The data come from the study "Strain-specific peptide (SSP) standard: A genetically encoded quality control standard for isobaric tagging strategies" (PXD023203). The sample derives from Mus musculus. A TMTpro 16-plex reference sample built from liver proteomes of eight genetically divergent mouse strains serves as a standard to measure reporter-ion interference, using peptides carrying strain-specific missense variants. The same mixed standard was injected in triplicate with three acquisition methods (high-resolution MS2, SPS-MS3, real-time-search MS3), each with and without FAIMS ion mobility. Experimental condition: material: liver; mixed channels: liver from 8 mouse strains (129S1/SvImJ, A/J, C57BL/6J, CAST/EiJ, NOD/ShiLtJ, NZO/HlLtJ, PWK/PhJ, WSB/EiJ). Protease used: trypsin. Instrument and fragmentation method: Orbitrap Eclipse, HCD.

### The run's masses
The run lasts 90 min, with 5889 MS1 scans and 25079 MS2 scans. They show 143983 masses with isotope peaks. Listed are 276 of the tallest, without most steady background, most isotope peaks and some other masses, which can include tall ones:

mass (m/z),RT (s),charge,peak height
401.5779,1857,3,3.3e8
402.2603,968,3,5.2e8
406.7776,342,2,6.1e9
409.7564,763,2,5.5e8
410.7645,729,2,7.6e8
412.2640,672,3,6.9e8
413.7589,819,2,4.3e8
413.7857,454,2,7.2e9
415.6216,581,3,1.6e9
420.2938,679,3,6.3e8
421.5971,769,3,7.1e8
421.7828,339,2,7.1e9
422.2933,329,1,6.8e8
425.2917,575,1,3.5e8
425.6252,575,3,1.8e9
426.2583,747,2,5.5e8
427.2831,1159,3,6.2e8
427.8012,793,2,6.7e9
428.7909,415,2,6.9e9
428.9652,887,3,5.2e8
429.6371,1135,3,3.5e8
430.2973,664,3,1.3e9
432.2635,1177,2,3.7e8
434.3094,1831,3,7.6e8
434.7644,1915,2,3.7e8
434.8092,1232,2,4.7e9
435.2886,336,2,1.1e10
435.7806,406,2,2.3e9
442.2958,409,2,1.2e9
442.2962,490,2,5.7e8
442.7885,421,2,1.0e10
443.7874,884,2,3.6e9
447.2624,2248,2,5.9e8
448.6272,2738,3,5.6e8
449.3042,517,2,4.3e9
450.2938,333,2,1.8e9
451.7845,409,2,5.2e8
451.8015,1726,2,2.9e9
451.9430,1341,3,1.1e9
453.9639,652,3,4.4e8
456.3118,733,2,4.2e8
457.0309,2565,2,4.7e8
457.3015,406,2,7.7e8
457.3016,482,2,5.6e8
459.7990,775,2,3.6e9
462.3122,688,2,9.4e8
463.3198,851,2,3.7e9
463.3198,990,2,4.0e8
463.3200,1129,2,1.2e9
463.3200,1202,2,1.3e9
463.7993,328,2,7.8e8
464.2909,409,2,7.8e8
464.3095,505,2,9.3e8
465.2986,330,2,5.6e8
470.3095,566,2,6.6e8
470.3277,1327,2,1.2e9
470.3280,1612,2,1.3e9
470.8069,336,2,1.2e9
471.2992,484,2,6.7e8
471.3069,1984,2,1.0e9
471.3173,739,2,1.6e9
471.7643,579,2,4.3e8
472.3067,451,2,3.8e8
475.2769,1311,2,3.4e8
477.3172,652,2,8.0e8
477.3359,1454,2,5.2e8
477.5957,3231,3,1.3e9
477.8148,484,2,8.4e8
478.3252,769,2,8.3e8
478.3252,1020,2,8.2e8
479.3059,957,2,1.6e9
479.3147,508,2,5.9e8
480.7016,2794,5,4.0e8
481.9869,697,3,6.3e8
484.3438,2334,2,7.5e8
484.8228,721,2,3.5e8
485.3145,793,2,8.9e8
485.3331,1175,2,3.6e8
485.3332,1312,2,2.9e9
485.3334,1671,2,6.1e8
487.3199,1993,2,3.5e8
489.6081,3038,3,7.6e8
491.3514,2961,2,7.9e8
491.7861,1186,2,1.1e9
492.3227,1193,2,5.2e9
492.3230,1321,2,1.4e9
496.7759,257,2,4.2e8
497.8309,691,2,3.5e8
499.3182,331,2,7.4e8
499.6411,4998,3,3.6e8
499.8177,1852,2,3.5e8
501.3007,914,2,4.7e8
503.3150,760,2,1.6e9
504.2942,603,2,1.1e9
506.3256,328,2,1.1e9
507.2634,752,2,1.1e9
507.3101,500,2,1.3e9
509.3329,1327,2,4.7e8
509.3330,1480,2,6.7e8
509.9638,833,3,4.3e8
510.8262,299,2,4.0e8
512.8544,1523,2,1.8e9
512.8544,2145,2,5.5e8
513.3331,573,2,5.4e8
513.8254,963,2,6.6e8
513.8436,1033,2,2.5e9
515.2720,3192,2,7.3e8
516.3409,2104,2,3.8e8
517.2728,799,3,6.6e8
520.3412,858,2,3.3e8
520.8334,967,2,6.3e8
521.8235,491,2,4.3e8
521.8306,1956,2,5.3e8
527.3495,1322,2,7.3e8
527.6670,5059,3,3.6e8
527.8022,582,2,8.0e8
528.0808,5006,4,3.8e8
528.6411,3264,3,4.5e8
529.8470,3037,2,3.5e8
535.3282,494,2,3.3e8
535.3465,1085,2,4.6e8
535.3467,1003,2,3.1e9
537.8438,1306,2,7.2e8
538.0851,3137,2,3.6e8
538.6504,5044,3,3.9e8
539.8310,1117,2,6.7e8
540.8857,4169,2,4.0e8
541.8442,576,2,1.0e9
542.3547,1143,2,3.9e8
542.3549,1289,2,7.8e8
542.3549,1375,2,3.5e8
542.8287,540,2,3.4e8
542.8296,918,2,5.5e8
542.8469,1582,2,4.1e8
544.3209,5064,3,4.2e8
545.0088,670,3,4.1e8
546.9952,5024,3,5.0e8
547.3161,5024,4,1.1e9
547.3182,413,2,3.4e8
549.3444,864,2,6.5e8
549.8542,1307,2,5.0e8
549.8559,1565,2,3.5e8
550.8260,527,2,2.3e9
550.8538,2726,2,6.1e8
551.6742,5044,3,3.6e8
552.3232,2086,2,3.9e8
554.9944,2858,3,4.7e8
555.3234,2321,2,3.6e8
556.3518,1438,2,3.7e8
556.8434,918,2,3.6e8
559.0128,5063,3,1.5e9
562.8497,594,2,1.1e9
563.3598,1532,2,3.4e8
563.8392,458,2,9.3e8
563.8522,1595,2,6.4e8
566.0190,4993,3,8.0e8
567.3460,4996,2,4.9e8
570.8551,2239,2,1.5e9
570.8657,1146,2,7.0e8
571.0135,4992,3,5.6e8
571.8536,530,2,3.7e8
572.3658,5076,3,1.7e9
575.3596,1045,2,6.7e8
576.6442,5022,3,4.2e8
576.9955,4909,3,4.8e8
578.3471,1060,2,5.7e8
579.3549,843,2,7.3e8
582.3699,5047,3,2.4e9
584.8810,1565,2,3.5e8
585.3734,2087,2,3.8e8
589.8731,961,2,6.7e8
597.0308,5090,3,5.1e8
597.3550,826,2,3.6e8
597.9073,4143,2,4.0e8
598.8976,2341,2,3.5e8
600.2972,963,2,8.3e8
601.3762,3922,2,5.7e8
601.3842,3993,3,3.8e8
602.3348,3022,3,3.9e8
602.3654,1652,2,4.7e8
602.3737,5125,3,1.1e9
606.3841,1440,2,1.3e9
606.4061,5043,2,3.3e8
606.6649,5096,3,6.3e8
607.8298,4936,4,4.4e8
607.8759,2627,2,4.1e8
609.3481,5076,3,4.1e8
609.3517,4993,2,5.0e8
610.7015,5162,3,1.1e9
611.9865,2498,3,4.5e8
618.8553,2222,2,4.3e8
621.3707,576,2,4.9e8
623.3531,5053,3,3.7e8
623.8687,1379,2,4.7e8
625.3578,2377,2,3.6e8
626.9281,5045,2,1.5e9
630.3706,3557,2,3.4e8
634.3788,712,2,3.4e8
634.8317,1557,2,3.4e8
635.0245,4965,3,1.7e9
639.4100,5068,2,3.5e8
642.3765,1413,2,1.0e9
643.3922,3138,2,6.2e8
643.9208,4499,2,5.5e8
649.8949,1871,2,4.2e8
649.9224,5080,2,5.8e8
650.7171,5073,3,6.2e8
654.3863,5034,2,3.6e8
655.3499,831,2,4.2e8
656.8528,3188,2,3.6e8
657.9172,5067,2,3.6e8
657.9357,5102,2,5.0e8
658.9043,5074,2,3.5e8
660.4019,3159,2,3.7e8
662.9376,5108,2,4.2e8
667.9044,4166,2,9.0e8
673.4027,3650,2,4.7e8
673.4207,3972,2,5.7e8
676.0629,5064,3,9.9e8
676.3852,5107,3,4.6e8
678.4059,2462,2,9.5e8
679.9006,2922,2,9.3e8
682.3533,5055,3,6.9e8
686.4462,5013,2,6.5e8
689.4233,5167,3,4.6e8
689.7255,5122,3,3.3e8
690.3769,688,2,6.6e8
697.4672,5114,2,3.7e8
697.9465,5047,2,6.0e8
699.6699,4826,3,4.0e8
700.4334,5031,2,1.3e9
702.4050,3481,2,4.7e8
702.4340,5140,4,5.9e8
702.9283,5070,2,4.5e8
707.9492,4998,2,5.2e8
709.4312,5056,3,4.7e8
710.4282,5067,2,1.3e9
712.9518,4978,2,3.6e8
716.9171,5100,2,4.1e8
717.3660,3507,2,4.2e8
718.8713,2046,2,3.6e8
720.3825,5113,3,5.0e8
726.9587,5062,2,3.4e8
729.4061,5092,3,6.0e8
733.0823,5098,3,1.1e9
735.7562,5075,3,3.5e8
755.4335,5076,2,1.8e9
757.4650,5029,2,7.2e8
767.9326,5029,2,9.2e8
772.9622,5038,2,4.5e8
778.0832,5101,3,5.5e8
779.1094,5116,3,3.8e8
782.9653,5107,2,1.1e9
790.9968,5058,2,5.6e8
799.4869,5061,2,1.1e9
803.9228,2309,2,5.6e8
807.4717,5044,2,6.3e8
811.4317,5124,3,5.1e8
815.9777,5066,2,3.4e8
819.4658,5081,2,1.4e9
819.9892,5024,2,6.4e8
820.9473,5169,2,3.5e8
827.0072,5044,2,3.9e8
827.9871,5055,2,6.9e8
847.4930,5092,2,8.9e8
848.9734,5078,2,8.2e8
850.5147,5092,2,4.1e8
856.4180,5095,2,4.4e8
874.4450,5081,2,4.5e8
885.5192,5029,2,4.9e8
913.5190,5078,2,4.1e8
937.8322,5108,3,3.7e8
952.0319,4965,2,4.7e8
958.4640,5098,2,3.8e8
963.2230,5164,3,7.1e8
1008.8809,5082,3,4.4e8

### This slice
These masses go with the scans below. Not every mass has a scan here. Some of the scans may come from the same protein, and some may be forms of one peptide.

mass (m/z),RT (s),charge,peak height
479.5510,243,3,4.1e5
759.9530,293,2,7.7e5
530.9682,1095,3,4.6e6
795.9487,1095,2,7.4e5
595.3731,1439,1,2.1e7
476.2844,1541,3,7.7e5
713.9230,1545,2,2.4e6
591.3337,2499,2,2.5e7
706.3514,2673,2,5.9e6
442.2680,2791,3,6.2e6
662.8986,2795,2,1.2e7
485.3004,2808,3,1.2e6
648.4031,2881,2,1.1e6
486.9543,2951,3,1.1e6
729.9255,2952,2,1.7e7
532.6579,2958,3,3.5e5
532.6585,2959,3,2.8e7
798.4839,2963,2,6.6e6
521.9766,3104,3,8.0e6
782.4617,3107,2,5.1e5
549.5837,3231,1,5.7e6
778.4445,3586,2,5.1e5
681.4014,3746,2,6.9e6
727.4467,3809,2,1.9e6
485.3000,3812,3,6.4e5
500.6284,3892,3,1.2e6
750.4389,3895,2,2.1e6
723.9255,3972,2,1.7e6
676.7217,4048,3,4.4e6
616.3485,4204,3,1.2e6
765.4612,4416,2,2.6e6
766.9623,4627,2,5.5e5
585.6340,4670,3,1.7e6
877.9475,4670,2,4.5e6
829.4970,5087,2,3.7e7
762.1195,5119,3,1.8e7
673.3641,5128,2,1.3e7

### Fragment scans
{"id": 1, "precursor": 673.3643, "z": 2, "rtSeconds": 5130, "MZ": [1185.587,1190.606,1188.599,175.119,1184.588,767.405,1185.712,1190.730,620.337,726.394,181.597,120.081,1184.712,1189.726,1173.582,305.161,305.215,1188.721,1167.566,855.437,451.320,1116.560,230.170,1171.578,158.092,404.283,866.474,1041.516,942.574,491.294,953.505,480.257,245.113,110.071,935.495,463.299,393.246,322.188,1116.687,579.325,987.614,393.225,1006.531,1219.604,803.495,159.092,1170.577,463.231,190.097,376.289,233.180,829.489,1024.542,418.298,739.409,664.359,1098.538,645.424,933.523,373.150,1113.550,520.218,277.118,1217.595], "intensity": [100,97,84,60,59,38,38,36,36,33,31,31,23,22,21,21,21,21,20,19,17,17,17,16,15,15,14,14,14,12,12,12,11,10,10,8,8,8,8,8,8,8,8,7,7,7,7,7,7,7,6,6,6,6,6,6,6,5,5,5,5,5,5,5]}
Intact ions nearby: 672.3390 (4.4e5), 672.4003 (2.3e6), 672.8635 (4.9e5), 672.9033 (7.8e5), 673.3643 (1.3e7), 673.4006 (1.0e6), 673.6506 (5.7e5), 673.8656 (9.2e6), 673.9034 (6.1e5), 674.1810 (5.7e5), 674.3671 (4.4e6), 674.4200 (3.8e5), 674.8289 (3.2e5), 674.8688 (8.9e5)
Sequence: [TMTpro]-WEFVSAFR
Conf.: 99%
Ion assignments: 120.081 -> imm. F, 158.092 -> y1-NH3, 159.092 -> imm. W, 175.119 -> y1, 305.161 -> y2-NH3, 305.215 -> cleaved tag, 322.188 -> y2, 393.225 -> y3, 463.231 -> y4-NH3, 463.299 -> a1, 480.257 -> y4, 491.294 -> b1, 579.325 -> y5, 620.337 -> b2, 664.359 -> precursor-H2O++, 726.394 -> y6, 739.409 -> a3, 767.405 -> b3, 855.437 -> y7, 866.474 -> b4, 935.495 -> b5-H2O, 953.505 -> b5, 1006.531 -> b6-H2O, 1024.542 -> b6

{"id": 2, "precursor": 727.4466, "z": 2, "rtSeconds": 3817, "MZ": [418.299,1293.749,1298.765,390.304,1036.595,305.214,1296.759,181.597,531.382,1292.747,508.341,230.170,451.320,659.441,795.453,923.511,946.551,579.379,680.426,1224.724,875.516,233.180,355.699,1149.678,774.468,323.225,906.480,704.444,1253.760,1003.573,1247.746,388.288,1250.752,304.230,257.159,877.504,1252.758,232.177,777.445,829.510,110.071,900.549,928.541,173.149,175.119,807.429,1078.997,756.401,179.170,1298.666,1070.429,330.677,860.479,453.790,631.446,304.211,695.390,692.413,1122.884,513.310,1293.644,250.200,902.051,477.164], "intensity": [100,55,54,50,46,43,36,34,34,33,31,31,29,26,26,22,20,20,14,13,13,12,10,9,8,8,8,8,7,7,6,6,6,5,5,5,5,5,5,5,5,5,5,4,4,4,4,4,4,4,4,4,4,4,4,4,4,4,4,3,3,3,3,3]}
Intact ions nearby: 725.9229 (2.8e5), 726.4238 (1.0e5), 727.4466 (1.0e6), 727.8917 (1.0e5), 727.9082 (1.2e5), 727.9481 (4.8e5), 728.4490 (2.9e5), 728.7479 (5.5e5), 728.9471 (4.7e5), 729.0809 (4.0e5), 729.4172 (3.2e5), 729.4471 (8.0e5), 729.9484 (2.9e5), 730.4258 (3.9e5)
Sequence: [TMTpro]-ILQS[Formyl]TAGK[TMTpro]
Conf.: 90%
Ion assignments: 305.214 -> cleaved tag, 390.304 -> a1, 418.299 -> b1, 451.320 -> y1, 508.341 -> y2, 531.382 -> b2, 579.379 -> y3, 631.446 -> a3, 659.441 -> b3, 680.426 -> y4, 774.468 -> b4, 777.445 -> y5-H2O, 795.453 -> y5, 875.516 -> b5, 906.480 -> y6-NH3, 923.511 -> y6, 928.541 -> b6-H2O, 946.551 -> b6, 1003.573 -> b7, 1036.595 -> y7

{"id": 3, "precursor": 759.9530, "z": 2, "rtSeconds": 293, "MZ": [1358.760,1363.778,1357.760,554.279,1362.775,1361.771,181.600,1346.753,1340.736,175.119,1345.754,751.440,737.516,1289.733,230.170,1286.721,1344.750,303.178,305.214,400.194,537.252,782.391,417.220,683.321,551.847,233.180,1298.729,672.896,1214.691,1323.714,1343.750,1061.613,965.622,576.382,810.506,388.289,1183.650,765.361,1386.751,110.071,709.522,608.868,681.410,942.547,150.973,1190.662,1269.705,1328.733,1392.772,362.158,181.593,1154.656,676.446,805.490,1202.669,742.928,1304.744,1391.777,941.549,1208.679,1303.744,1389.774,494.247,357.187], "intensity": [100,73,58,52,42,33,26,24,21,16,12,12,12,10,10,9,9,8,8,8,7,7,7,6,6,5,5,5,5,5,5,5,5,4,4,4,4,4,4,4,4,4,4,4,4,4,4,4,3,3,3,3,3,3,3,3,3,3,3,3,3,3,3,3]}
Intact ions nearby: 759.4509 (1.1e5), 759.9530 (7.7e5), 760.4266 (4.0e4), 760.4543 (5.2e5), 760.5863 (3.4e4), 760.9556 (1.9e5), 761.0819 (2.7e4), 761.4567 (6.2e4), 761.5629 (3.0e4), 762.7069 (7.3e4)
Sequence: [TMTpro]-K[TMTpro]VEHNQR
Conf.: 99%
Ion assignments: 110.071 -> imm. H, 175.119 -> y1, 303.178 -> y2, 305.214 -> cleaved tag, 400.194 -> y3-NH3, 417.220 -> y3, 537.252 -> y4-NH3, 551.847 -> b4++, 554.279 -> y4, 608.868 -> b5++, 672.896 -> b6++, 683.321 -> y5, 709.522 -> a1, 737.516 -> b1, 751.440 -> precursor-NH3++, 765.361 -> y6-NH3, 782.391 -> y6, 965.622 -> b3

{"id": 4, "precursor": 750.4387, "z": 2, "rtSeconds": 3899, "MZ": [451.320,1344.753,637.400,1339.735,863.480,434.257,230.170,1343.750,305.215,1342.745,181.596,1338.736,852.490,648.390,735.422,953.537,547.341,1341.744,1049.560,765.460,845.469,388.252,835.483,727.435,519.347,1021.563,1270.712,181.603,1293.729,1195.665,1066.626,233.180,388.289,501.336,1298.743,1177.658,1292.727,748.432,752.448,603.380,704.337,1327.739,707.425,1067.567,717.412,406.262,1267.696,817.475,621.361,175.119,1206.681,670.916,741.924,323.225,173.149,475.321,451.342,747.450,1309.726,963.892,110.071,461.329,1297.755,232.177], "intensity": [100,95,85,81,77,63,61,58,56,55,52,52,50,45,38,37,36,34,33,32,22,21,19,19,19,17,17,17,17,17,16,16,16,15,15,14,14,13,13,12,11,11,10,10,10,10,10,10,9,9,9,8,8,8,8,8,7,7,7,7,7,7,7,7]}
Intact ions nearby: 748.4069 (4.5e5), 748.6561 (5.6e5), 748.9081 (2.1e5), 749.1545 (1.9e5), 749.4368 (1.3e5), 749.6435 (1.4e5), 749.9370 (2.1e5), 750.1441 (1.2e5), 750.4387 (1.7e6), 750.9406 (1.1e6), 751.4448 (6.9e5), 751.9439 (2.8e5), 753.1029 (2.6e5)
Sequence: [TMTpro]-T[Formyl]ITSQWK[TMTpro]
Conf.: 90%
Ion assignments: 305.215 -> cleaved tag, 406.262 -> a1, 434.257 -> b1, 451.320 -> y1, 519.347 -> a2, 547.341 -> b2, 637.400 -> y2, 648.390 -> b3, 707.425 -> a4, 717.412 -> b4-H2O, 735.422 -> b4, 741.924 -> precursor-NH3++, 747.450 -> y3-H2O, 748.432 -> y3-NH3, 765.460 -> y3, 835.483 -> a5, 845.469 -> b5-H2O, 852.490 -> y4, 863.480 -> b5, 953.537 -> y5, 1021.563 -> a6, 1049.560 -> b6, 1066.626 -> y6

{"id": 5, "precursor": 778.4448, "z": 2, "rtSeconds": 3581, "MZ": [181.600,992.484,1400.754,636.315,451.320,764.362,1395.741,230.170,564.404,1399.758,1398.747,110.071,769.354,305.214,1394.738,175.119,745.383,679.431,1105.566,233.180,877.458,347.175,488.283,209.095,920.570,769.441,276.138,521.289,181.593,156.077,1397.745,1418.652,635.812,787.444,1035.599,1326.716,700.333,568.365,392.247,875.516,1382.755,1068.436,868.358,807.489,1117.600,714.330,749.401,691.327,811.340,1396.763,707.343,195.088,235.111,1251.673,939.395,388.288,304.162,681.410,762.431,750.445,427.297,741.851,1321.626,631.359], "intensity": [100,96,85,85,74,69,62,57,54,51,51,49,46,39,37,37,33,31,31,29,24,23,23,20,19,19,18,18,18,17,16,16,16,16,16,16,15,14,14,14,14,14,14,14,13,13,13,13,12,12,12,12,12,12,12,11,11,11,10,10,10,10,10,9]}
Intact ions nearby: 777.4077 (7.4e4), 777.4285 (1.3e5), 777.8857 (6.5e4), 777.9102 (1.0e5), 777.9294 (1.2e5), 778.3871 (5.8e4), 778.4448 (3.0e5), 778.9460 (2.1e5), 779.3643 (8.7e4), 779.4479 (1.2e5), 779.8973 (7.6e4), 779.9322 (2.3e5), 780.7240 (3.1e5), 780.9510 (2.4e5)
Sequence: [TMTpro]-SEDLQDLK[TMTpro]
Conf.: 99%
Ion assignments: 305.214 -> cleaved tag, 392.247 -> b1, 451.320 -> y1, 521.289 -> b2, 564.404 -> y2, 636.315 -> b3, 679.431 -> y3, 749.401 -> b4, 769.441 -> precursor-H2O++, 807.489 -> y4, 877.458 -> b5, 920.570 -> y5, 992.484 -> b6, 1035.599 -> y6, 1105.566 -> b7

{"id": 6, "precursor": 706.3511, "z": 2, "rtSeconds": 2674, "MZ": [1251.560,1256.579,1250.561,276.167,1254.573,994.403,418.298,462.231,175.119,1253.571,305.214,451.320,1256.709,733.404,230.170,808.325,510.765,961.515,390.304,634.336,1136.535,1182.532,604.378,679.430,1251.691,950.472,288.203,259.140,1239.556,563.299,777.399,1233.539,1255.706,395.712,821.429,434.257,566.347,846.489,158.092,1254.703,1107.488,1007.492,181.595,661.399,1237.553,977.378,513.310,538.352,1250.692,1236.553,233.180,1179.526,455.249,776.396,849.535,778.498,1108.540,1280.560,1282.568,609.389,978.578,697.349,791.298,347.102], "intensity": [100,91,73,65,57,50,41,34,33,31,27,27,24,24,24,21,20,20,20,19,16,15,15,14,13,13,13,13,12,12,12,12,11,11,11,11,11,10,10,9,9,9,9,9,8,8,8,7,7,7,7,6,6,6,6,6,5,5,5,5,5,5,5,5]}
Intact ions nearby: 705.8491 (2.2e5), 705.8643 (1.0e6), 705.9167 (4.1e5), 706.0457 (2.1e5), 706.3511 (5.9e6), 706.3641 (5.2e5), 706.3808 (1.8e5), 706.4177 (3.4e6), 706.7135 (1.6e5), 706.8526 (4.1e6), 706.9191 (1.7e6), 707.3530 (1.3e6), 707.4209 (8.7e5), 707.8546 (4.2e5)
Sequence: [TMTpro]-LWGC[Carbamidomethyl]EGETR
Conf.: 99%
Ion assignments: 158.092 -> y1-NH3, 175.119 -> y1, 259.140 -> y2-NH3, 276.167 -> y2, 305.214 -> cleaved tag, 347.102 -> internal GC[Carbamidomethyl]E, 390.304 -> a1, 418.298 -> b1, 462.231 -> y4, 604.378 -> b2, 661.399 -> b3, 697.349 -> precursor-H2O++, 791.298 -> y7-NH3, 808.325 -> y7, 821.429 -> b4, 950.472 -> b5, 977.378 -> y8-NH3, 994.403 -> y8, 1007.492 -> b6, 1108.540 -> a7, 1136.535 -> b7
Likely also present: [TMTpro]-EEAVIDK[TMTpro], charge 2, m/z 706.42; its peaks: 451.320 -> y1, 563.299 -> b2, 566.347 -> y2, 634.336 -> b3, 679.430 -> y3, 733.404 -> b4, 778.498 -> y4, 846.489 -> b5, 849.535 -> y5, 961.515 -> b6, 978.578 -> y6

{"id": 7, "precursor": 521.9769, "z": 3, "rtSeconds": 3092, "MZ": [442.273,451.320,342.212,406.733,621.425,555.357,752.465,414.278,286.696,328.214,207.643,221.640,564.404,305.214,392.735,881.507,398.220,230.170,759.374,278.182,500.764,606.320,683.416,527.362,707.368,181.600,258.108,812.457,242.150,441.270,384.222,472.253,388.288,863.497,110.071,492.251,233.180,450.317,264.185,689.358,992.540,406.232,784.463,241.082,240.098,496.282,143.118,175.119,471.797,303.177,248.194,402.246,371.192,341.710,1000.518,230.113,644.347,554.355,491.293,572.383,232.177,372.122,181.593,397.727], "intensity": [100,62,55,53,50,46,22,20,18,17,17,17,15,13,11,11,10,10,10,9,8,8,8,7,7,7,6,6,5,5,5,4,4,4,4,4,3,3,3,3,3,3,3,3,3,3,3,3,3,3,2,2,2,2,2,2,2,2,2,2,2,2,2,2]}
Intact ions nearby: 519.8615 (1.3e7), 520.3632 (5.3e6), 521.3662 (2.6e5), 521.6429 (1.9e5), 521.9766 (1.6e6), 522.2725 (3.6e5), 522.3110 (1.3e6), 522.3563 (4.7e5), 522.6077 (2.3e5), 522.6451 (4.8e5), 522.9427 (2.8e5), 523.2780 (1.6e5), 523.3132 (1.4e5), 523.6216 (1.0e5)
Sequence: [TMTpro]-HLQEMGLK[TMTpro]
Conf.: 99%
Ion assignments: 110.071 -> imm. H, 221.640 -> b1++, 230.113 -> internal QE-CO, 240.098 -> internal QE-H2O, 242.150 -> internal LQ, 258.108 -> internal QE, 278.182 -> b2++, 305.214 -> cleaved tag, 342.212 -> b3++, 371.192 -> internal LQE, 397.727 -> b4-H2O++, 398.220 -> b4-NH3++, 406.733 -> b4++, 414.278 -> a1, 442.273 -> b1, 451.320 -> y1, 472.253 -> b5++, 492.251 -> b6-NH3++, 496.282 -> y6-H2O++, 500.764 -> b6++, 527.362 -> a2, 555.357 -> b2, 564.404 -> y2, 621.425 -> y3, 683.416 -> b3, 752.465 -> y4, 784.463 -> a4, 812.457 -> b4, 863.497 -> y5-H2O, 881.507 -> y5, 992.540 -> y6-NH3, 1000.518 -> b6

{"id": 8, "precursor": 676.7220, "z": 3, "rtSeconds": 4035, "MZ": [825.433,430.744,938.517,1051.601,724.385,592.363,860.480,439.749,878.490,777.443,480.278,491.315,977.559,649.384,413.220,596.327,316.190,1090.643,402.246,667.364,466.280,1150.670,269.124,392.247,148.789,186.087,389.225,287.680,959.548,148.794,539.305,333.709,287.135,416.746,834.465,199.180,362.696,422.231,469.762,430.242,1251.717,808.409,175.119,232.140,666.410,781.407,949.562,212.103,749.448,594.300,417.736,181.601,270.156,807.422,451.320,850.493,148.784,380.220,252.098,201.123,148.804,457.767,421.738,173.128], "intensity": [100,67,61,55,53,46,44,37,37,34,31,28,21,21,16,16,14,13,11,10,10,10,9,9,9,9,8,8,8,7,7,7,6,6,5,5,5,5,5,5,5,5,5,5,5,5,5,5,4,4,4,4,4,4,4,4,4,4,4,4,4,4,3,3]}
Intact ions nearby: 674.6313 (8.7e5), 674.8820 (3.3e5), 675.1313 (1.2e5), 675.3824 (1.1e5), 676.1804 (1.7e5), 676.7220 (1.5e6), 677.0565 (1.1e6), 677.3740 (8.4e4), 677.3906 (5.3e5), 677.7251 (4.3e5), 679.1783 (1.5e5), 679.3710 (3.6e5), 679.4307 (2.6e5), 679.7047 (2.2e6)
Sequence: [TMTpro]-SVTGQTVLITGAGHGIGR
Conf.: 99%
Ion assignments: 173.128 -> internal VT-CO, 175.119 -> y1, 186.087 -> internal GQ, 201.123 -> internal VT, 232.140 -> y2, 269.124 -> internal TGQ-H2O, 270.156 -> y5++, 287.135 -> internal TGQ, 362.696 -> y8++, 392.247 -> b1, 402.246 -> y4, 413.220 -> y9++, 469.762 -> y10++, 491.315 -> b2, 539.305 -> y5, 592.363 -> b3, 596.327 -> y6, 649.384 -> b4, 667.364 -> y7, 724.385 -> y8, 749.448 -> a5, 777.443 -> b5, 807.422 -> y9-H2O, 808.409 -> y9-NH3, 825.433 -> y9, 850.493 -> a6, 860.480 -> b6-H2O, 878.490 -> b6, 938.517 -> y10, 949.562 -> a7, 959.548 -> b7-H2O, 977.559 -> b7, 1051.601 -> y11, 1090.643 -> b8, 1150.670 -> y12, 1251.717 -> y13

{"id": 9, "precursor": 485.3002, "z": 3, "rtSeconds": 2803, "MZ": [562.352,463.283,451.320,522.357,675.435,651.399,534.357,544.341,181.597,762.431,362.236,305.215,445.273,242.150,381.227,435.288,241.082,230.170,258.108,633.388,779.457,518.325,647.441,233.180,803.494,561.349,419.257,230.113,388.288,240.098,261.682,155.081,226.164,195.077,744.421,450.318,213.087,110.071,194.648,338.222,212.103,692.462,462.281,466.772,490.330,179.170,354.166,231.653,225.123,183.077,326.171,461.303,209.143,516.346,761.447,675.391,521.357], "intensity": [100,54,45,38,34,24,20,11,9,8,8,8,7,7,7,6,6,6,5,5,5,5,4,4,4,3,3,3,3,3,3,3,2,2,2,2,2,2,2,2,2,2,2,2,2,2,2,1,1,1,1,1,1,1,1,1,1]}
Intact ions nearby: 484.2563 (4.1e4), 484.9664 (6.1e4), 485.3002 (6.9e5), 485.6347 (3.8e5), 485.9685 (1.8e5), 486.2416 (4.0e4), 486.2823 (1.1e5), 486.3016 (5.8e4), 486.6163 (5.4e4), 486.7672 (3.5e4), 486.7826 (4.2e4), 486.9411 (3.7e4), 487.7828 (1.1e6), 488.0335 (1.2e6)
Sequence: [TMTpro]-GTVLQEAK[TMTpro]
Conf.: 99%
Ion assignments: 226.164 -> y1++, 230.113 -> internal QE-CO, 240.098 -> internal QE-H2O, 242.150 -> internal LQ, 258.108 -> internal QE, 261.682 -> y2++, 305.215 -> cleaved tag, 362.236 -> b1, 381.227 -> y4-H2O++, 435.288 -> a2, 445.273 -> b2-H2O, 451.320 -> y1, 463.283 -> b2, 522.357 -> y2, 534.357 -> a3, 544.341 -> b3-H2O, 562.352 -> b3, 633.388 -> y3-H2O, 647.441 -> a4, 651.399 -> y3, 675.435 -> b4, 761.447 -> y4-H2O, 762.431 -> y4-NH3, 779.457 -> y4, 803.494 -> b5

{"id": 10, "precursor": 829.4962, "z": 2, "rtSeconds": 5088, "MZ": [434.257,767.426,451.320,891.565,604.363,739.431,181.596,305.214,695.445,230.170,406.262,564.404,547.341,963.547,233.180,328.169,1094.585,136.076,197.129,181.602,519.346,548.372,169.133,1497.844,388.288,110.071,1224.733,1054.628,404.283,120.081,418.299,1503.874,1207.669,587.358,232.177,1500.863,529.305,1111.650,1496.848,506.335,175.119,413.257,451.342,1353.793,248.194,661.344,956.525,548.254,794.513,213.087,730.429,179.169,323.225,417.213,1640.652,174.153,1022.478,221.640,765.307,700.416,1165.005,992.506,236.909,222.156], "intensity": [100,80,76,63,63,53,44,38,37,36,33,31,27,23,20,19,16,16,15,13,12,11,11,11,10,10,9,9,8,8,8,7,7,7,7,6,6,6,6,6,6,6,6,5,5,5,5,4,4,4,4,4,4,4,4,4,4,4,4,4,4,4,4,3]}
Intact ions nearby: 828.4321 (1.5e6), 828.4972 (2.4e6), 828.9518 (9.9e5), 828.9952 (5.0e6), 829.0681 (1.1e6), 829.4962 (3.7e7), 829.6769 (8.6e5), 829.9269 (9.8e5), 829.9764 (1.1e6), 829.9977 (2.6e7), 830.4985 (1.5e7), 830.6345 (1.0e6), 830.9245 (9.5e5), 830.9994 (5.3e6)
Sequence: [TMTpro]-EIGYPVMIK[TMTpro]
Conf.: 99%
Ion assignments: 136.076 -> imm. Y, 169.133 -> internal PV-CO, 197.129 -> internal PV, 305.214 -> cleaved tag, 328.169 -> internal PVM, 406.262 -> a1, 417.213 -> internal GYPV, 434.257 -> b1, 451.320 -> y1, 519.346 -> a2, 547.341 -> b2, 564.404 -> y2, 604.363 -> b3, 695.445 -> y3, 739.431 -> a4, 767.426 -> b4, 794.513 -> y4, 891.565 -> y5, 963.547 -> b6, 1054.628 -> y6, 1094.585 -> b7, 1111.650 -> y7, 1207.669 -> b8, 1224.733 -> y8

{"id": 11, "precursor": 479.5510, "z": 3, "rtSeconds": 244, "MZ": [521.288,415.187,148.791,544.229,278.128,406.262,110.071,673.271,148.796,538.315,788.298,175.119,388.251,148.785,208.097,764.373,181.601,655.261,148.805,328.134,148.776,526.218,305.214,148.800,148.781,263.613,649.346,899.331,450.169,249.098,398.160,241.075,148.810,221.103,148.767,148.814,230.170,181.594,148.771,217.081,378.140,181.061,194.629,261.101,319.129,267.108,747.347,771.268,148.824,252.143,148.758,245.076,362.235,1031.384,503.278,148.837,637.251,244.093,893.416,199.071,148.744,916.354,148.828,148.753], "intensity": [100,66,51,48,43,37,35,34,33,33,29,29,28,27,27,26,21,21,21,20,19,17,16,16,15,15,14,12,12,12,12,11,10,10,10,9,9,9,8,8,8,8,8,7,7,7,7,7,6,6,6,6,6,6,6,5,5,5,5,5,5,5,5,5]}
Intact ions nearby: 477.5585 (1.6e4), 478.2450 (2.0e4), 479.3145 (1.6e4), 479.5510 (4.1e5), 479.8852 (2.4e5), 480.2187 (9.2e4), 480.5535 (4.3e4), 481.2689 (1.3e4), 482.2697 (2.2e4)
Sequence: [TMTpro]-TDQDEEHCR
Conf.: 99%
Ion assignments: 110.071 -> imm. H, 175.119 -> y1, 208.097 -> y3++, 217.081 -> internal DE-CO, 241.075 -> internal HC, 244.093 -> internal DQ, 245.076 -> internal DE, 249.098 -> internal EH-H2O, 261.101 -> y2-NH3, 263.613 -> y4-H2O++, 267.108 -> internal EH, 278.128 -> y2, 305.214 -> cleaved tag, 328.134 -> y5-H2O++, 398.160 -> y3-NH3, 406.262 -> b1, 415.187 -> y3, 450.169 -> y7-NH3++, 503.278 -> b2-H2O, 521.288 -> b2, 526.218 -> y4-H2O, 544.229 -> y4, 649.346 -> b3, 655.261 -> y5-H2O, 673.271 -> y5, 747.347 -> b4-NH3, 764.373 -> b4, 771.268 -> y6-NH3, 788.298 -> y6, 893.416 -> b5, 899.331 -> y7-NH3, 916.354 -> y7, 1031.384 -> y8

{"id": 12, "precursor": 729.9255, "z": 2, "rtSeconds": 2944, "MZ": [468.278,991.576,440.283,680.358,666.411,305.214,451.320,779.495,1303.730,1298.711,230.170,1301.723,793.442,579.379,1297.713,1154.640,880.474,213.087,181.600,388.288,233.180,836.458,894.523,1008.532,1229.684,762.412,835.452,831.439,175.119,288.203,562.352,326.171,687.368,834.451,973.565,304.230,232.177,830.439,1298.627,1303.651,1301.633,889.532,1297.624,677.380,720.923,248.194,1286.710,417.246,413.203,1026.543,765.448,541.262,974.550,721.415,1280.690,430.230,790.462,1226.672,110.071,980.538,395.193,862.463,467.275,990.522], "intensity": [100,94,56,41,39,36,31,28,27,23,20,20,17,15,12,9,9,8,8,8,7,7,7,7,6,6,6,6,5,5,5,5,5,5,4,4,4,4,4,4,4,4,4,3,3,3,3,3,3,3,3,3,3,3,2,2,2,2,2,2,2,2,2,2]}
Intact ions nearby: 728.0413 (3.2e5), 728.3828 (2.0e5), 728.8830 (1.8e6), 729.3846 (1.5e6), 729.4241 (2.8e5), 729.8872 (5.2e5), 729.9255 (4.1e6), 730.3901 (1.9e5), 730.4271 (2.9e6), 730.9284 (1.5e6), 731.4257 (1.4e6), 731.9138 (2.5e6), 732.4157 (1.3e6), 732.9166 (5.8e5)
Sequence: [TMTpro]-YPDISQK[TMTpro]
Conf.: 99%
Ion assignments: 213.087 -> internal PD, 305.214 -> cleaved tag, 326.171 -> internal PDI, 413.203 -> internal PDIS, 440.283 -> a1, 451.320 -> y1, 468.278 -> b1, 541.262 -> internal PDISQ, 562.352 -> y2-NH3, 579.379 -> y2, 666.411 -> y3, 680.358 -> b3, 720.923 -> precursor-H2O++, 721.415 -> precursor-NH3++, 765.448 -> a4, 779.495 -> y4, 793.442 -> b4, 862.463 -> b5-H2O, 880.474 -> b5, 894.523 -> y5, 973.565 -> y6-H2O, 974.550 -> y6-NH3, 980.538 -> a6, 990.522 -> b6-H2O, 991.576 -> y6, 1008.532 -> b6

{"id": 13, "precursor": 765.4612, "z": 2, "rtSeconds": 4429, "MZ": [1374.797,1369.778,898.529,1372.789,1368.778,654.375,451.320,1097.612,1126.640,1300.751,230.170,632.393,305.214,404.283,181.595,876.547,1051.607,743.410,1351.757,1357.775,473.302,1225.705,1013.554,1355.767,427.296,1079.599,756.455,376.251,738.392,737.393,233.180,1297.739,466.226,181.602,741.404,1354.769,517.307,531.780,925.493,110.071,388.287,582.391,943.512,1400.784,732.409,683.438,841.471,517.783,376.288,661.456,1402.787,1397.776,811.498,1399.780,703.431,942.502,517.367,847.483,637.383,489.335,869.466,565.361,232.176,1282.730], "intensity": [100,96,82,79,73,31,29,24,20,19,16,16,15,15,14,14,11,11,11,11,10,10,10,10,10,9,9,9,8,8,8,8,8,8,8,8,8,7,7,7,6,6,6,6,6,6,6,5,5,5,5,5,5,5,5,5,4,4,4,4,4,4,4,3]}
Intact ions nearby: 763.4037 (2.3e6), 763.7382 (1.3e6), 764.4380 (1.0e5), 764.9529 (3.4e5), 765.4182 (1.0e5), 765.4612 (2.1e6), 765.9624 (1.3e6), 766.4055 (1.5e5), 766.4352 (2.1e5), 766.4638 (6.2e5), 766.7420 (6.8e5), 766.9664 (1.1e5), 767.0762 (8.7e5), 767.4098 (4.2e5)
Sequence: [TMTpro]-VLDSGAPIK[TMTpro] + a sodium ion in place of a proton (+21.982 Da) (site open)
Conf.: 90%
Ion assignments: 305.214 -> cleaved tag, 376.288 -> a1, 404.283 -> b1, 451.320 -> y1, 517.367 -> b2, 654.375 -> b3, 661.456 -> y3, 741.404 -> b4, 756.455 -> precursor-H2O++, 841.471 -> a6, 869.466 -> b6, 876.547 -> y6, 1013.554 -> y7, 1051.607 -> a8, 1079.599 -> b8, 1126.640 -> y8

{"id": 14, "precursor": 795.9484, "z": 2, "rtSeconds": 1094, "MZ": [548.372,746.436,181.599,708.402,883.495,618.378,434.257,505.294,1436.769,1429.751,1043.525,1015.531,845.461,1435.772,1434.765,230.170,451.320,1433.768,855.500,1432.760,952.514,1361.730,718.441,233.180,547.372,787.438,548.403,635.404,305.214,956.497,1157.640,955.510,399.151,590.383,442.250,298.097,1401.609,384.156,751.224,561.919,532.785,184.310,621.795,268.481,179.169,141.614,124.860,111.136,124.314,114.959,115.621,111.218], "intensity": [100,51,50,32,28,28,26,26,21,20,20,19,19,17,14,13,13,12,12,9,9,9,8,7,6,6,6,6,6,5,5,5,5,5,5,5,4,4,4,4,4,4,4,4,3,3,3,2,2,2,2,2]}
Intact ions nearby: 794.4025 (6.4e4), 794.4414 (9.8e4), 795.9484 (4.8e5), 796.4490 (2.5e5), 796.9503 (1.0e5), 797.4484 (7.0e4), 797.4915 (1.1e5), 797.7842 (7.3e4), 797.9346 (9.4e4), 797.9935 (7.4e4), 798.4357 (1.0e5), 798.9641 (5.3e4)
Sequence: [TMTpro]-EALQHC[Carbamidomethyl]PK[TMTpro]
Conf.: 99%
Ion assignments: 298.097 -> internal HC[Carbamidomethyl], 305.214 -> cleaved tag, 434.257 -> b1, 442.250 -> b5++, 451.320 -> y1, 505.294 -> b2, 548.372 -> y2, 590.383 -> a3, 618.378 -> b3, 708.402 -> y3, 718.441 -> a4, 746.436 -> b4, 787.438 -> precursor-NH3++, 845.461 -> y4, 855.500 -> a5, 883.495 -> b5, 956.497 -> y5-NH3, 1015.531 -> a6, 1043.525 -> b6, 1157.640 -> y7

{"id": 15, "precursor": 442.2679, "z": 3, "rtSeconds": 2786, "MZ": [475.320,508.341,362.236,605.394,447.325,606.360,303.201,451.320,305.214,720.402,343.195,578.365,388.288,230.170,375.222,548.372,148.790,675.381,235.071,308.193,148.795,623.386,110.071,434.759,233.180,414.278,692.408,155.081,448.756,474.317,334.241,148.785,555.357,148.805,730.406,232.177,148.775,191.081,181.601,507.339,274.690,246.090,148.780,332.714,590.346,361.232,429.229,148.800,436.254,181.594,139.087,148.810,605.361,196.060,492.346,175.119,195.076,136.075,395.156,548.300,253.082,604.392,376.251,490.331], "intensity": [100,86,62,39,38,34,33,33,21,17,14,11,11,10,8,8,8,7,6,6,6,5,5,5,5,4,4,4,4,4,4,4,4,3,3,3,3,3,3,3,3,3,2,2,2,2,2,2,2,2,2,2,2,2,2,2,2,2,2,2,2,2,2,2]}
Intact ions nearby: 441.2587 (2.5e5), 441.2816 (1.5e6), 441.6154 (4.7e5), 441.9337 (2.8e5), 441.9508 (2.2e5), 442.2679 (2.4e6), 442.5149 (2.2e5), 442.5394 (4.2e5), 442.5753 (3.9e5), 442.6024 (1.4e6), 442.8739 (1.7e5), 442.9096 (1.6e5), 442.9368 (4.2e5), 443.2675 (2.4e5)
Sequence: [TMTpro]-GLMNPGK[TMTpro]
Conf.: 99%
Ion assignments: 155.081 -> internal PG, 246.090 -> internal MN, 303.201 -> y3++, 305.214 -> cleaved tag, 334.241 -> a1, 362.236 -> b1, 447.325 -> a2, 451.320 -> y1, 475.320 -> b2, 490.331 -> y2-H2O, 508.341 -> y2, 578.365 -> a3, 605.394 -> y3, 606.360 -> b3, 692.408 -> a4, 720.402 -> b4

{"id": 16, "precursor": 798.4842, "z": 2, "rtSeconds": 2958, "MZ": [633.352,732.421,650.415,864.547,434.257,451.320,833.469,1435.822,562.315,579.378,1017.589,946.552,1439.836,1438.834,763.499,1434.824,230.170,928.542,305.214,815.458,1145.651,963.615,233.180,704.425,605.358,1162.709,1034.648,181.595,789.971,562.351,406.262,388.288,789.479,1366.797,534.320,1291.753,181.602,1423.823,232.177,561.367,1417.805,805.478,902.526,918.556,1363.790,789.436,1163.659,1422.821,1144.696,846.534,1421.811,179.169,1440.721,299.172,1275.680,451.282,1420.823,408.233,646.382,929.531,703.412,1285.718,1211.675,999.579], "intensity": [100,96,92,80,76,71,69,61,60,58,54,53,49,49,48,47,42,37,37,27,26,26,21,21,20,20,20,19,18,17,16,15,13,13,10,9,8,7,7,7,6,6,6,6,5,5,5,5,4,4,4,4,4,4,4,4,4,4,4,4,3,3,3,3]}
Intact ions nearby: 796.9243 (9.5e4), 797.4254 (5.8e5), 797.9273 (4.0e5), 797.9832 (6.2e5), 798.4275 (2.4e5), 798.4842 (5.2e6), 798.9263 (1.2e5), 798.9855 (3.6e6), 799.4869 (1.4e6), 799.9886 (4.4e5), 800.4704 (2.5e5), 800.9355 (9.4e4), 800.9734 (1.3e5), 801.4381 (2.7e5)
Sequence: [TMTpro]-EQAVTLAQK[TMTpro]
Conf.: 99%
Ion assignments: 299.172 -> internal QAV, 305.214 -> cleaved tag, 406.262 -> a1, 434.257 -> b1, 451.320 -> y1, 534.320 -> a2, 561.367 -> y2-H2O, 562.315 -> b2, 562.351 -> y2-NH3, 579.378 -> y2, 605.358 -> a3, 633.352 -> b3, 650.415 -> y3, 704.425 -> a4, 732.421 -> b4, 763.499 -> y4, 789.479 -> precursor-H2O++, 789.971 -> precursor-NH3++, 805.478 -> a5, 815.458 -> b5-H2O, 833.469 -> b5, 846.534 -> y5-H2O, 864.547 -> y5, 918.556 -> a6, 928.542 -> b6-H2O, 929.531 -> b6-NH3, 946.552 -> b6, 963.615 -> y6, 999.579 -> b7-H2O, 1017.589 -> b7, 1034.648 -> y7, 1144.696 -> y8-H2O, 1145.651 -> b8, 1162.709 -> y8

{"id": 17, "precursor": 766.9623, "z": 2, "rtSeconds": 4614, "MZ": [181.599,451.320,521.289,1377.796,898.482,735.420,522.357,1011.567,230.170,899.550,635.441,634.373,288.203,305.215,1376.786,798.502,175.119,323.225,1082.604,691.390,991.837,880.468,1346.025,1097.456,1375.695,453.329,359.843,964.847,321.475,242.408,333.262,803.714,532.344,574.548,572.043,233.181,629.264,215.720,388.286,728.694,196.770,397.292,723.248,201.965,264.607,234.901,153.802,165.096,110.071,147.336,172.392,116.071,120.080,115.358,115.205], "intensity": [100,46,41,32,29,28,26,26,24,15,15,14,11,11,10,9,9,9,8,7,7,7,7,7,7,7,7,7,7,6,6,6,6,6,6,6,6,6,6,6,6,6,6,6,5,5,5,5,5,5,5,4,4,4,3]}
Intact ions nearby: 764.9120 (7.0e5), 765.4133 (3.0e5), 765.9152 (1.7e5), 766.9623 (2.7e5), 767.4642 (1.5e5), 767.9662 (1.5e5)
Sequence: [TMTpro]-TDITYLAK[TMTpro]
Conf.: 99%
Ion assignments: 305.215 -> cleaved tag, 451.320 -> y1, 521.289 -> b2, 522.357 -> y2, 634.373 -> b3, 635.441 -> y3, 735.420 -> b4, 798.502 -> y4, 880.468 -> b5-H2O, 898.482 -> b5, 899.550 -> y5, 1011.567 -> b6, 1082.604 -> b7

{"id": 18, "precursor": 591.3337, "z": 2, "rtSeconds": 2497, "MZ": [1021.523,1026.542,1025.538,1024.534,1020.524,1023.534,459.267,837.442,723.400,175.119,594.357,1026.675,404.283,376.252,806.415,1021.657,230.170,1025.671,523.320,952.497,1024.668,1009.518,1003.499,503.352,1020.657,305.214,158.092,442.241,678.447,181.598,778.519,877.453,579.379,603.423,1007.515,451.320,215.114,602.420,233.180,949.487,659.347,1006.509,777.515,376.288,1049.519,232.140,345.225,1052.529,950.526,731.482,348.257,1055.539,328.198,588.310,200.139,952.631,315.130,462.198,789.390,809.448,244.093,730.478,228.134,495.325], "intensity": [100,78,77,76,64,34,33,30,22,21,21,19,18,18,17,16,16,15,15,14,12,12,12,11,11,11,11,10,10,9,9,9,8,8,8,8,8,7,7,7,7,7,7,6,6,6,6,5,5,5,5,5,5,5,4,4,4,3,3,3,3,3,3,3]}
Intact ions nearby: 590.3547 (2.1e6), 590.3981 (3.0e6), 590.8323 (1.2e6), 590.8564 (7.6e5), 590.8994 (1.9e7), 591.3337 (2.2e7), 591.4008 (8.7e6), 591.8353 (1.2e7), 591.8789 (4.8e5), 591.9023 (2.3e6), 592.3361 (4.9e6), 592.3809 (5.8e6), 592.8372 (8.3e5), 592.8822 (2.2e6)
Sequence: [TMTpro]-AFAENLGR
Conf.: 99%
Ion assignments: 158.092 -> y1-NH3, 175.119 -> y1, 215.114 -> y2-NH3, 232.140 -> y2, 305.214 -> cleaved tag, 315.130 -> internal AEN, 328.198 -> y3-NH3, 345.225 -> y3, 348.257 -> a1, 376.252 -> b1, 442.241 -> y4-NH3, 459.267 -> y4, 462.198 -> internal FAEN, 495.325 -> a2, 523.320 -> b2, 588.310 -> y5, 594.357 -> b3, 659.347 -> y6, 723.400 -> b4, 789.390 -> y7-NH3, 806.415 -> y7, 809.448 -> a5, 837.442 -> b5, 950.526 -> b6

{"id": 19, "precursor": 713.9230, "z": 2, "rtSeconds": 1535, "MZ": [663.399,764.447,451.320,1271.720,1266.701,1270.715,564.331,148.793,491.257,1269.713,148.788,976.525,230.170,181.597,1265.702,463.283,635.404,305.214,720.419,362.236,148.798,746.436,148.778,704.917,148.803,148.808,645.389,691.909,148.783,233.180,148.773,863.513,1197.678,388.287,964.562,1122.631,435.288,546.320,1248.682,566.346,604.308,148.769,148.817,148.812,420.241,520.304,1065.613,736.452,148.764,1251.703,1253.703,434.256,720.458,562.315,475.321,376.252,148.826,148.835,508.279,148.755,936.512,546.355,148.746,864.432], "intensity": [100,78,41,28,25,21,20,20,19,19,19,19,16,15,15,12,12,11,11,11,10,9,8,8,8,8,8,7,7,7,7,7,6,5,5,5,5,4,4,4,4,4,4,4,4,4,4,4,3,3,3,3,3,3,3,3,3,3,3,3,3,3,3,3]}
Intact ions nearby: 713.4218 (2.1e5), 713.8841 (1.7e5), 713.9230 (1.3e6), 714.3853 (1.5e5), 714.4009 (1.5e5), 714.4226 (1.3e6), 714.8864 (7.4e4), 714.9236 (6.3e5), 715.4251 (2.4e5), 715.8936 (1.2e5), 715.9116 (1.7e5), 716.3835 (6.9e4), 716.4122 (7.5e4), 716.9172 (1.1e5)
Sequence: [TMTpro]-GTTVTPDK[TMTpro]
Conf.: 99%
Ion assignments: 305.214 -> cleaved tag, 362.236 -> b1, 435.288 -> a2, 451.320 -> y1, 463.283 -> b2, 546.320 -> b3-H2O, 564.331 -> b3, 566.346 -> y2, 635.404 -> a4, 645.389 -> b4-H2O, 663.399 -> b4, 704.917 -> precursor-H2O++, 736.452 -> a5, 746.436 -> b5-H2O, 764.447 -> b5, 863.513 -> y5, 964.562 -> y6, 976.525 -> b7, 1065.613 -> y7

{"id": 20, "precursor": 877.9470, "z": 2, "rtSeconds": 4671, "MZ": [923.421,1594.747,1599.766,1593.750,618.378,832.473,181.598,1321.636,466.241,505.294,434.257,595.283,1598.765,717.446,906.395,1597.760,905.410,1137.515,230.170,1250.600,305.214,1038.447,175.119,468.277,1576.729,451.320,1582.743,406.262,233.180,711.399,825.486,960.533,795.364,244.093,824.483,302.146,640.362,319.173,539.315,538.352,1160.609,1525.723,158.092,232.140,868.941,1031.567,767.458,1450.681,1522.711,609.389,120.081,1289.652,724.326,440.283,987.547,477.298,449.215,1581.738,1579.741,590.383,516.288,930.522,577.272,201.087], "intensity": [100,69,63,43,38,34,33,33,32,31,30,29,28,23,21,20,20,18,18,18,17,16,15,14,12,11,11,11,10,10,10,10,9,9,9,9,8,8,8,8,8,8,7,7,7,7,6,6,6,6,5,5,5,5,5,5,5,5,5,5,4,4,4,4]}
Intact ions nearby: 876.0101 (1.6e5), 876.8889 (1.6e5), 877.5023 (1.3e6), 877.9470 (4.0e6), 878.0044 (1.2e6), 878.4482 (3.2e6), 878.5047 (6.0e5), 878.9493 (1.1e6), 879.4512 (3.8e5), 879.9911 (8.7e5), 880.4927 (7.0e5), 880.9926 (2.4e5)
Sequence: [TMTpro]-EALVDQAEEFSGR
Conf.: 99%
Ion assignments: 120.081 -> imm. F, 158.092 -> y1-NH3, 175.119 -> y1, 201.087 -> internal AE, 232.140 -> y2, 244.093 -> internal DQ, 302.146 -> y3-NH3, 305.214 -> cleaved tag, 319.173 -> y3, 406.262 -> a1, 434.257 -> b1, 449.215 -> y4-NH3, 466.241 -> y4, 477.298 -> a2, 505.294 -> b2, 577.272 -> y5-H2O, 590.383 -> a3, 595.283 -> y5, 618.378 -> b3, 717.446 -> b4, 724.326 -> y6, 795.364 -> y7, 832.473 -> b5, 868.941 -> precursor-H2O++, 905.410 -> y8-H2O, 906.395 -> y8-NH3, 923.421 -> y8, 960.533 -> b6, 1031.567 -> b7, 1038.447 -> y9, 1137.515 -> y10, 1160.609 -> b8, 1250.600 -> y11, 1289.652 -> b9, 1321.636 -> y12

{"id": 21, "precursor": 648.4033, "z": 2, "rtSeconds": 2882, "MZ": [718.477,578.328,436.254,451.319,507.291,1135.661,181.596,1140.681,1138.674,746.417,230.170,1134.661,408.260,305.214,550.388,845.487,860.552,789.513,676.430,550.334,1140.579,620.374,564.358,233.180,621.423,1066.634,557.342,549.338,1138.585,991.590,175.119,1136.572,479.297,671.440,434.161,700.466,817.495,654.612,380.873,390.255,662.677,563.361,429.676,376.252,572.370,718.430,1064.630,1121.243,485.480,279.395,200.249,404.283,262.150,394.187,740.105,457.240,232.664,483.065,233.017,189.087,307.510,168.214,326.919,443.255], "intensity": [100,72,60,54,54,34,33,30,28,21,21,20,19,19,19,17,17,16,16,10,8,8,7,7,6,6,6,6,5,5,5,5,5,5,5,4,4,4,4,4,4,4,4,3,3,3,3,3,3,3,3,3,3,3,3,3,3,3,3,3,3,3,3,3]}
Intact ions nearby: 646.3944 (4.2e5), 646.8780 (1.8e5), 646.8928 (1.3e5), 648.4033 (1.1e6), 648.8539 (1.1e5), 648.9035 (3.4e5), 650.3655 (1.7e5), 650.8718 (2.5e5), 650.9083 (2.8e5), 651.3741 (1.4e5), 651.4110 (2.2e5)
Sequence: [TMTpro]-MAAPAVK[TMTpro]
Conf.: 99%
Ion assignments: 305.214 -> cleaved tag, 408.260 -> a1, 436.254 -> b1, 451.319 -> y1, 479.297 -> a2, 507.291 -> b2, 550.334 -> a3, 550.388 -> y2, 578.328 -> b3, 621.423 -> y3, 700.466 -> y4-H2O, 718.430 -> a5, 718.477 -> y4, 746.417 -> b5, 789.513 -> y5, 817.495 -> a6, 845.487 -> b6, 860.552 -> y6

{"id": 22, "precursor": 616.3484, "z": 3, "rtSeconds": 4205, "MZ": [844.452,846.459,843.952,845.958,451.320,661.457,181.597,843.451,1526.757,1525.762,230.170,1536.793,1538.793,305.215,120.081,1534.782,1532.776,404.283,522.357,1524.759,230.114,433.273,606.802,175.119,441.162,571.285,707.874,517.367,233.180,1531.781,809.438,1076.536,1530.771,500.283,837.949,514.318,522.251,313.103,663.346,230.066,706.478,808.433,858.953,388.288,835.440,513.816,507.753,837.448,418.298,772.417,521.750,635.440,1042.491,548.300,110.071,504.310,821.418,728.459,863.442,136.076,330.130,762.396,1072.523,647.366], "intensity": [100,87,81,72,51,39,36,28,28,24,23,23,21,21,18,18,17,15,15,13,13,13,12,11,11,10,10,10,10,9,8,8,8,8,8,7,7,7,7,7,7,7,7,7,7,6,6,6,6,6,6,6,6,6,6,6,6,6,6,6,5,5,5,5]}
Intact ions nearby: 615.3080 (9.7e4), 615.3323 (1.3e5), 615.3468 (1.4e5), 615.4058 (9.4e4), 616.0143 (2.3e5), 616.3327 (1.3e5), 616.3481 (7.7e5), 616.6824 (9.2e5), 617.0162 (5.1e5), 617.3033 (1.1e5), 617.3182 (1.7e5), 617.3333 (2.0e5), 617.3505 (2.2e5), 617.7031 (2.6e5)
Sequence: none found

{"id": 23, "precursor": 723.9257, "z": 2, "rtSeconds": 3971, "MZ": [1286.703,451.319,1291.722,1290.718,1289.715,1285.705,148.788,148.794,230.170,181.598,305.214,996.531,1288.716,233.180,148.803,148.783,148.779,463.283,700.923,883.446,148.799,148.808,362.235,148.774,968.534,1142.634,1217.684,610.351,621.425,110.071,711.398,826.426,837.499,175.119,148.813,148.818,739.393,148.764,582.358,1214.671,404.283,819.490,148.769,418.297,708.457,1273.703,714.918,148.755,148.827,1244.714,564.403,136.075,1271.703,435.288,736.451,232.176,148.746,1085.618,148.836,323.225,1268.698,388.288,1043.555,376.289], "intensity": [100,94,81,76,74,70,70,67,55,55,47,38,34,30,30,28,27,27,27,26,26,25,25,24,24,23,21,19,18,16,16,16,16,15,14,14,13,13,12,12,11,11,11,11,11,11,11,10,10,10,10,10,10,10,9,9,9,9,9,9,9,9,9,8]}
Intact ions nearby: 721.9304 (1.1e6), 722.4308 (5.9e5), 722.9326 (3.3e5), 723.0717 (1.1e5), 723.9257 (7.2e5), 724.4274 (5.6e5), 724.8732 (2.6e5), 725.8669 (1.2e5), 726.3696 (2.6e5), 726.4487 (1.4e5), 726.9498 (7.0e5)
Sequence: [TMTpro]-GTFTS[Formyl]GLK[TMTpro]
Conf.: 50%
Competing matches: [TMTpro]-GTFT[Formyl]SGLK[TMTpro] (40%)
Ion assignments, taking the likeliest candidate: 305.214 -> cleaved tag, 362.235 -> b1, 435.288 -> a2, 451.319 -> y1, 463.283 -> b2, 564.403 -> y2, 582.358 -> a3, 610.351 -> b3, 621.425 -> y3, 711.398 -> b4, 714.918 -> precursor-H2O++, 736.451 -> y4, 819.490 -> y5-H2O, 826.426 -> b5, 837.499 -> y5, 883.446 -> b6, 968.534 -> a7, 996.531 -> b7, 1085.618 -> y7

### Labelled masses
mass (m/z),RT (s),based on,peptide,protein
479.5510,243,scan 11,[TMTpro]-TDQDEEHCR,Adrm1
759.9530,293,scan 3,[TMTpro]-K[TMTpro]VEHNQR,Cyp2a5 (or a close relative)
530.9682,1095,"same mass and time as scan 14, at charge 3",[TMTpro]-EALQHC[Carbamidomethyl]PK[TMTpro],Agxt
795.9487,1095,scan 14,[TMTpro]-EALQHC[Carbamidomethyl]PK[TMTpro],Agxt
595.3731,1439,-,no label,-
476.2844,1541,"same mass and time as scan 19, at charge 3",[TMTpro]-GTTVTPDK[TMTpro],Adrm1
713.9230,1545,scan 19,[TMTpro]-GTTVTPDK[TMTpro],Adrm1
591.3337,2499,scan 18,[TMTpro]-AFAENLGR,Ldhd
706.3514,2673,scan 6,[TMTpro]-LWGC[Carbamidomethyl]EGETR,Agxt
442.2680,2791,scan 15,[TMTpro]-GLMNPGK[TMTpro],Ldhd
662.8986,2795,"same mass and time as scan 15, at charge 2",[TMTpro]-GLMNPGK[TMTpro],Ldhd
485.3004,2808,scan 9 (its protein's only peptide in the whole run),[TMTpro]-GTVLQEAK[TMTpro],Scarb1 (rests on one peptide)
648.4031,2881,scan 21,[TMTpro]-MAAPAVK[TMTpro],Kif13b
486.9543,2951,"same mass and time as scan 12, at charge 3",[TMTpro]-YPDISQK[TMTpro],Aox3
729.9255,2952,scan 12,[TMTpro]-YPDISQK[TMTpro],Aox3
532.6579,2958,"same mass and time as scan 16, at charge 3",[TMTpro]-EQAVTLAQK[TMTpro],Sucla2
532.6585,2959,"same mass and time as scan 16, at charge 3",[TMTpro]-EQAVTLAQK[TMTpro],Sucla2
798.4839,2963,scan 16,[TMTpro]-EQAVTLAQK[TMTpro],Sucla2
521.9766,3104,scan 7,[TMTpro]-HLQEMGLK[TMTpro],Agxt
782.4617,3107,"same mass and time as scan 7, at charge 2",[TMTpro]-HLQEMGLK[TMTpro],Agxt
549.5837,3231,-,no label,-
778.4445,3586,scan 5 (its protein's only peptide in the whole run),[TMTpro]-SEDLQDLK[TMTpro],Tfr2 (rests on one peptide)
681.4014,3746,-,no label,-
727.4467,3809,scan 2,[TMTpro]-ILQS[Formyl]TAGK[TMTpro],Gstz1
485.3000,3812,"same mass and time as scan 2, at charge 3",[TMTpro]-ILQS[Formyl]TAGK[TMTpro],Gstz1
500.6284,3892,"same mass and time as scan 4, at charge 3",[TMTpro]-T[Formyl]ITSQWK[TMTpro],Aldh6a1 (or a close relative)
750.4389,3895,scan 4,[TMTpro]-T[Formyl]ITSQWK[TMTpro],Aldh6a1 (or a close relative)
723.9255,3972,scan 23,[TMTpro]-GTFTS[Formyl]GLK[TMTpro] (site uncertain),Sucla2
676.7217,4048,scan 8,[TMTpro]-SVTGQTVLITGAGHGIGR,Hsd17b13
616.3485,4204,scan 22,no label,-
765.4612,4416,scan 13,[TMTpro]-VLDSGAPIK[TMTpro] with a sodium ion in place of a proton (+21.982 Da); the site is not settled,Atp5f1b
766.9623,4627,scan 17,[TMTpro]-TDITYLAK[TMTpro],Agxt
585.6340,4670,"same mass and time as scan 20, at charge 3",[TMTpro]-EALVDQAEEFSGR,Cyp2a5 (or a close relative)
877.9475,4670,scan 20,[TMTpro]-EALVDQAEEFSGR,Cyp2a5 (or a close relative)
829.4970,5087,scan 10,[TMTpro]-EIGYPVMIK[TMTpro],Pcca
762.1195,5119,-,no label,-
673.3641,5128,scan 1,[TMTpro]-WEFVSAFR,Aox3 (or a close relative)

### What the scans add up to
- Scans 1 and 12: 2 peptides of Aldehyde oxidase 3 (Aox3, G3X982). These scans cover residues 422-429 and 542-548 of its 1335 residues. 1 of the peptides could also come from a close relative.
- Scans 3 and 20: 2 peptides of Cytochrome P450 2A5 (Cyp2a5, P20852). These scans cover residues 89-101 and 251-257 of its 494 residues. Each could also come from a close relative.
- Scans 6, 7, 14 and 17: 4 peptides of Alanine--glyoxylate aminotransferase (Agxt, O35423). These scans cover residues 264-280, 323-330 and 404-411 of its 414 residues.
- Scans 11 and 19: 2 peptides of Proteasomal ubiquitin receptor ADRM1 (Adrm1, Q9JKV1). These scans cover residues 35-42 and 114-122 of its 407 residues.
- Scans 15 and 18: 2 peptides of Probable D-lactate dehydrogenase, mitochondrial (Ldhd, Q7TNG8). These scans cover residues 423-430 and 476-482 of its 484 residues.
- Scans 16 and 23: 2 peptides of Succinate--CoA ligase [ADP-forming] subunit beta, mitochondrial (Sucla2, Q9Z2I9). These scans cover residues 109-116 and 217-225 of its 463 residues.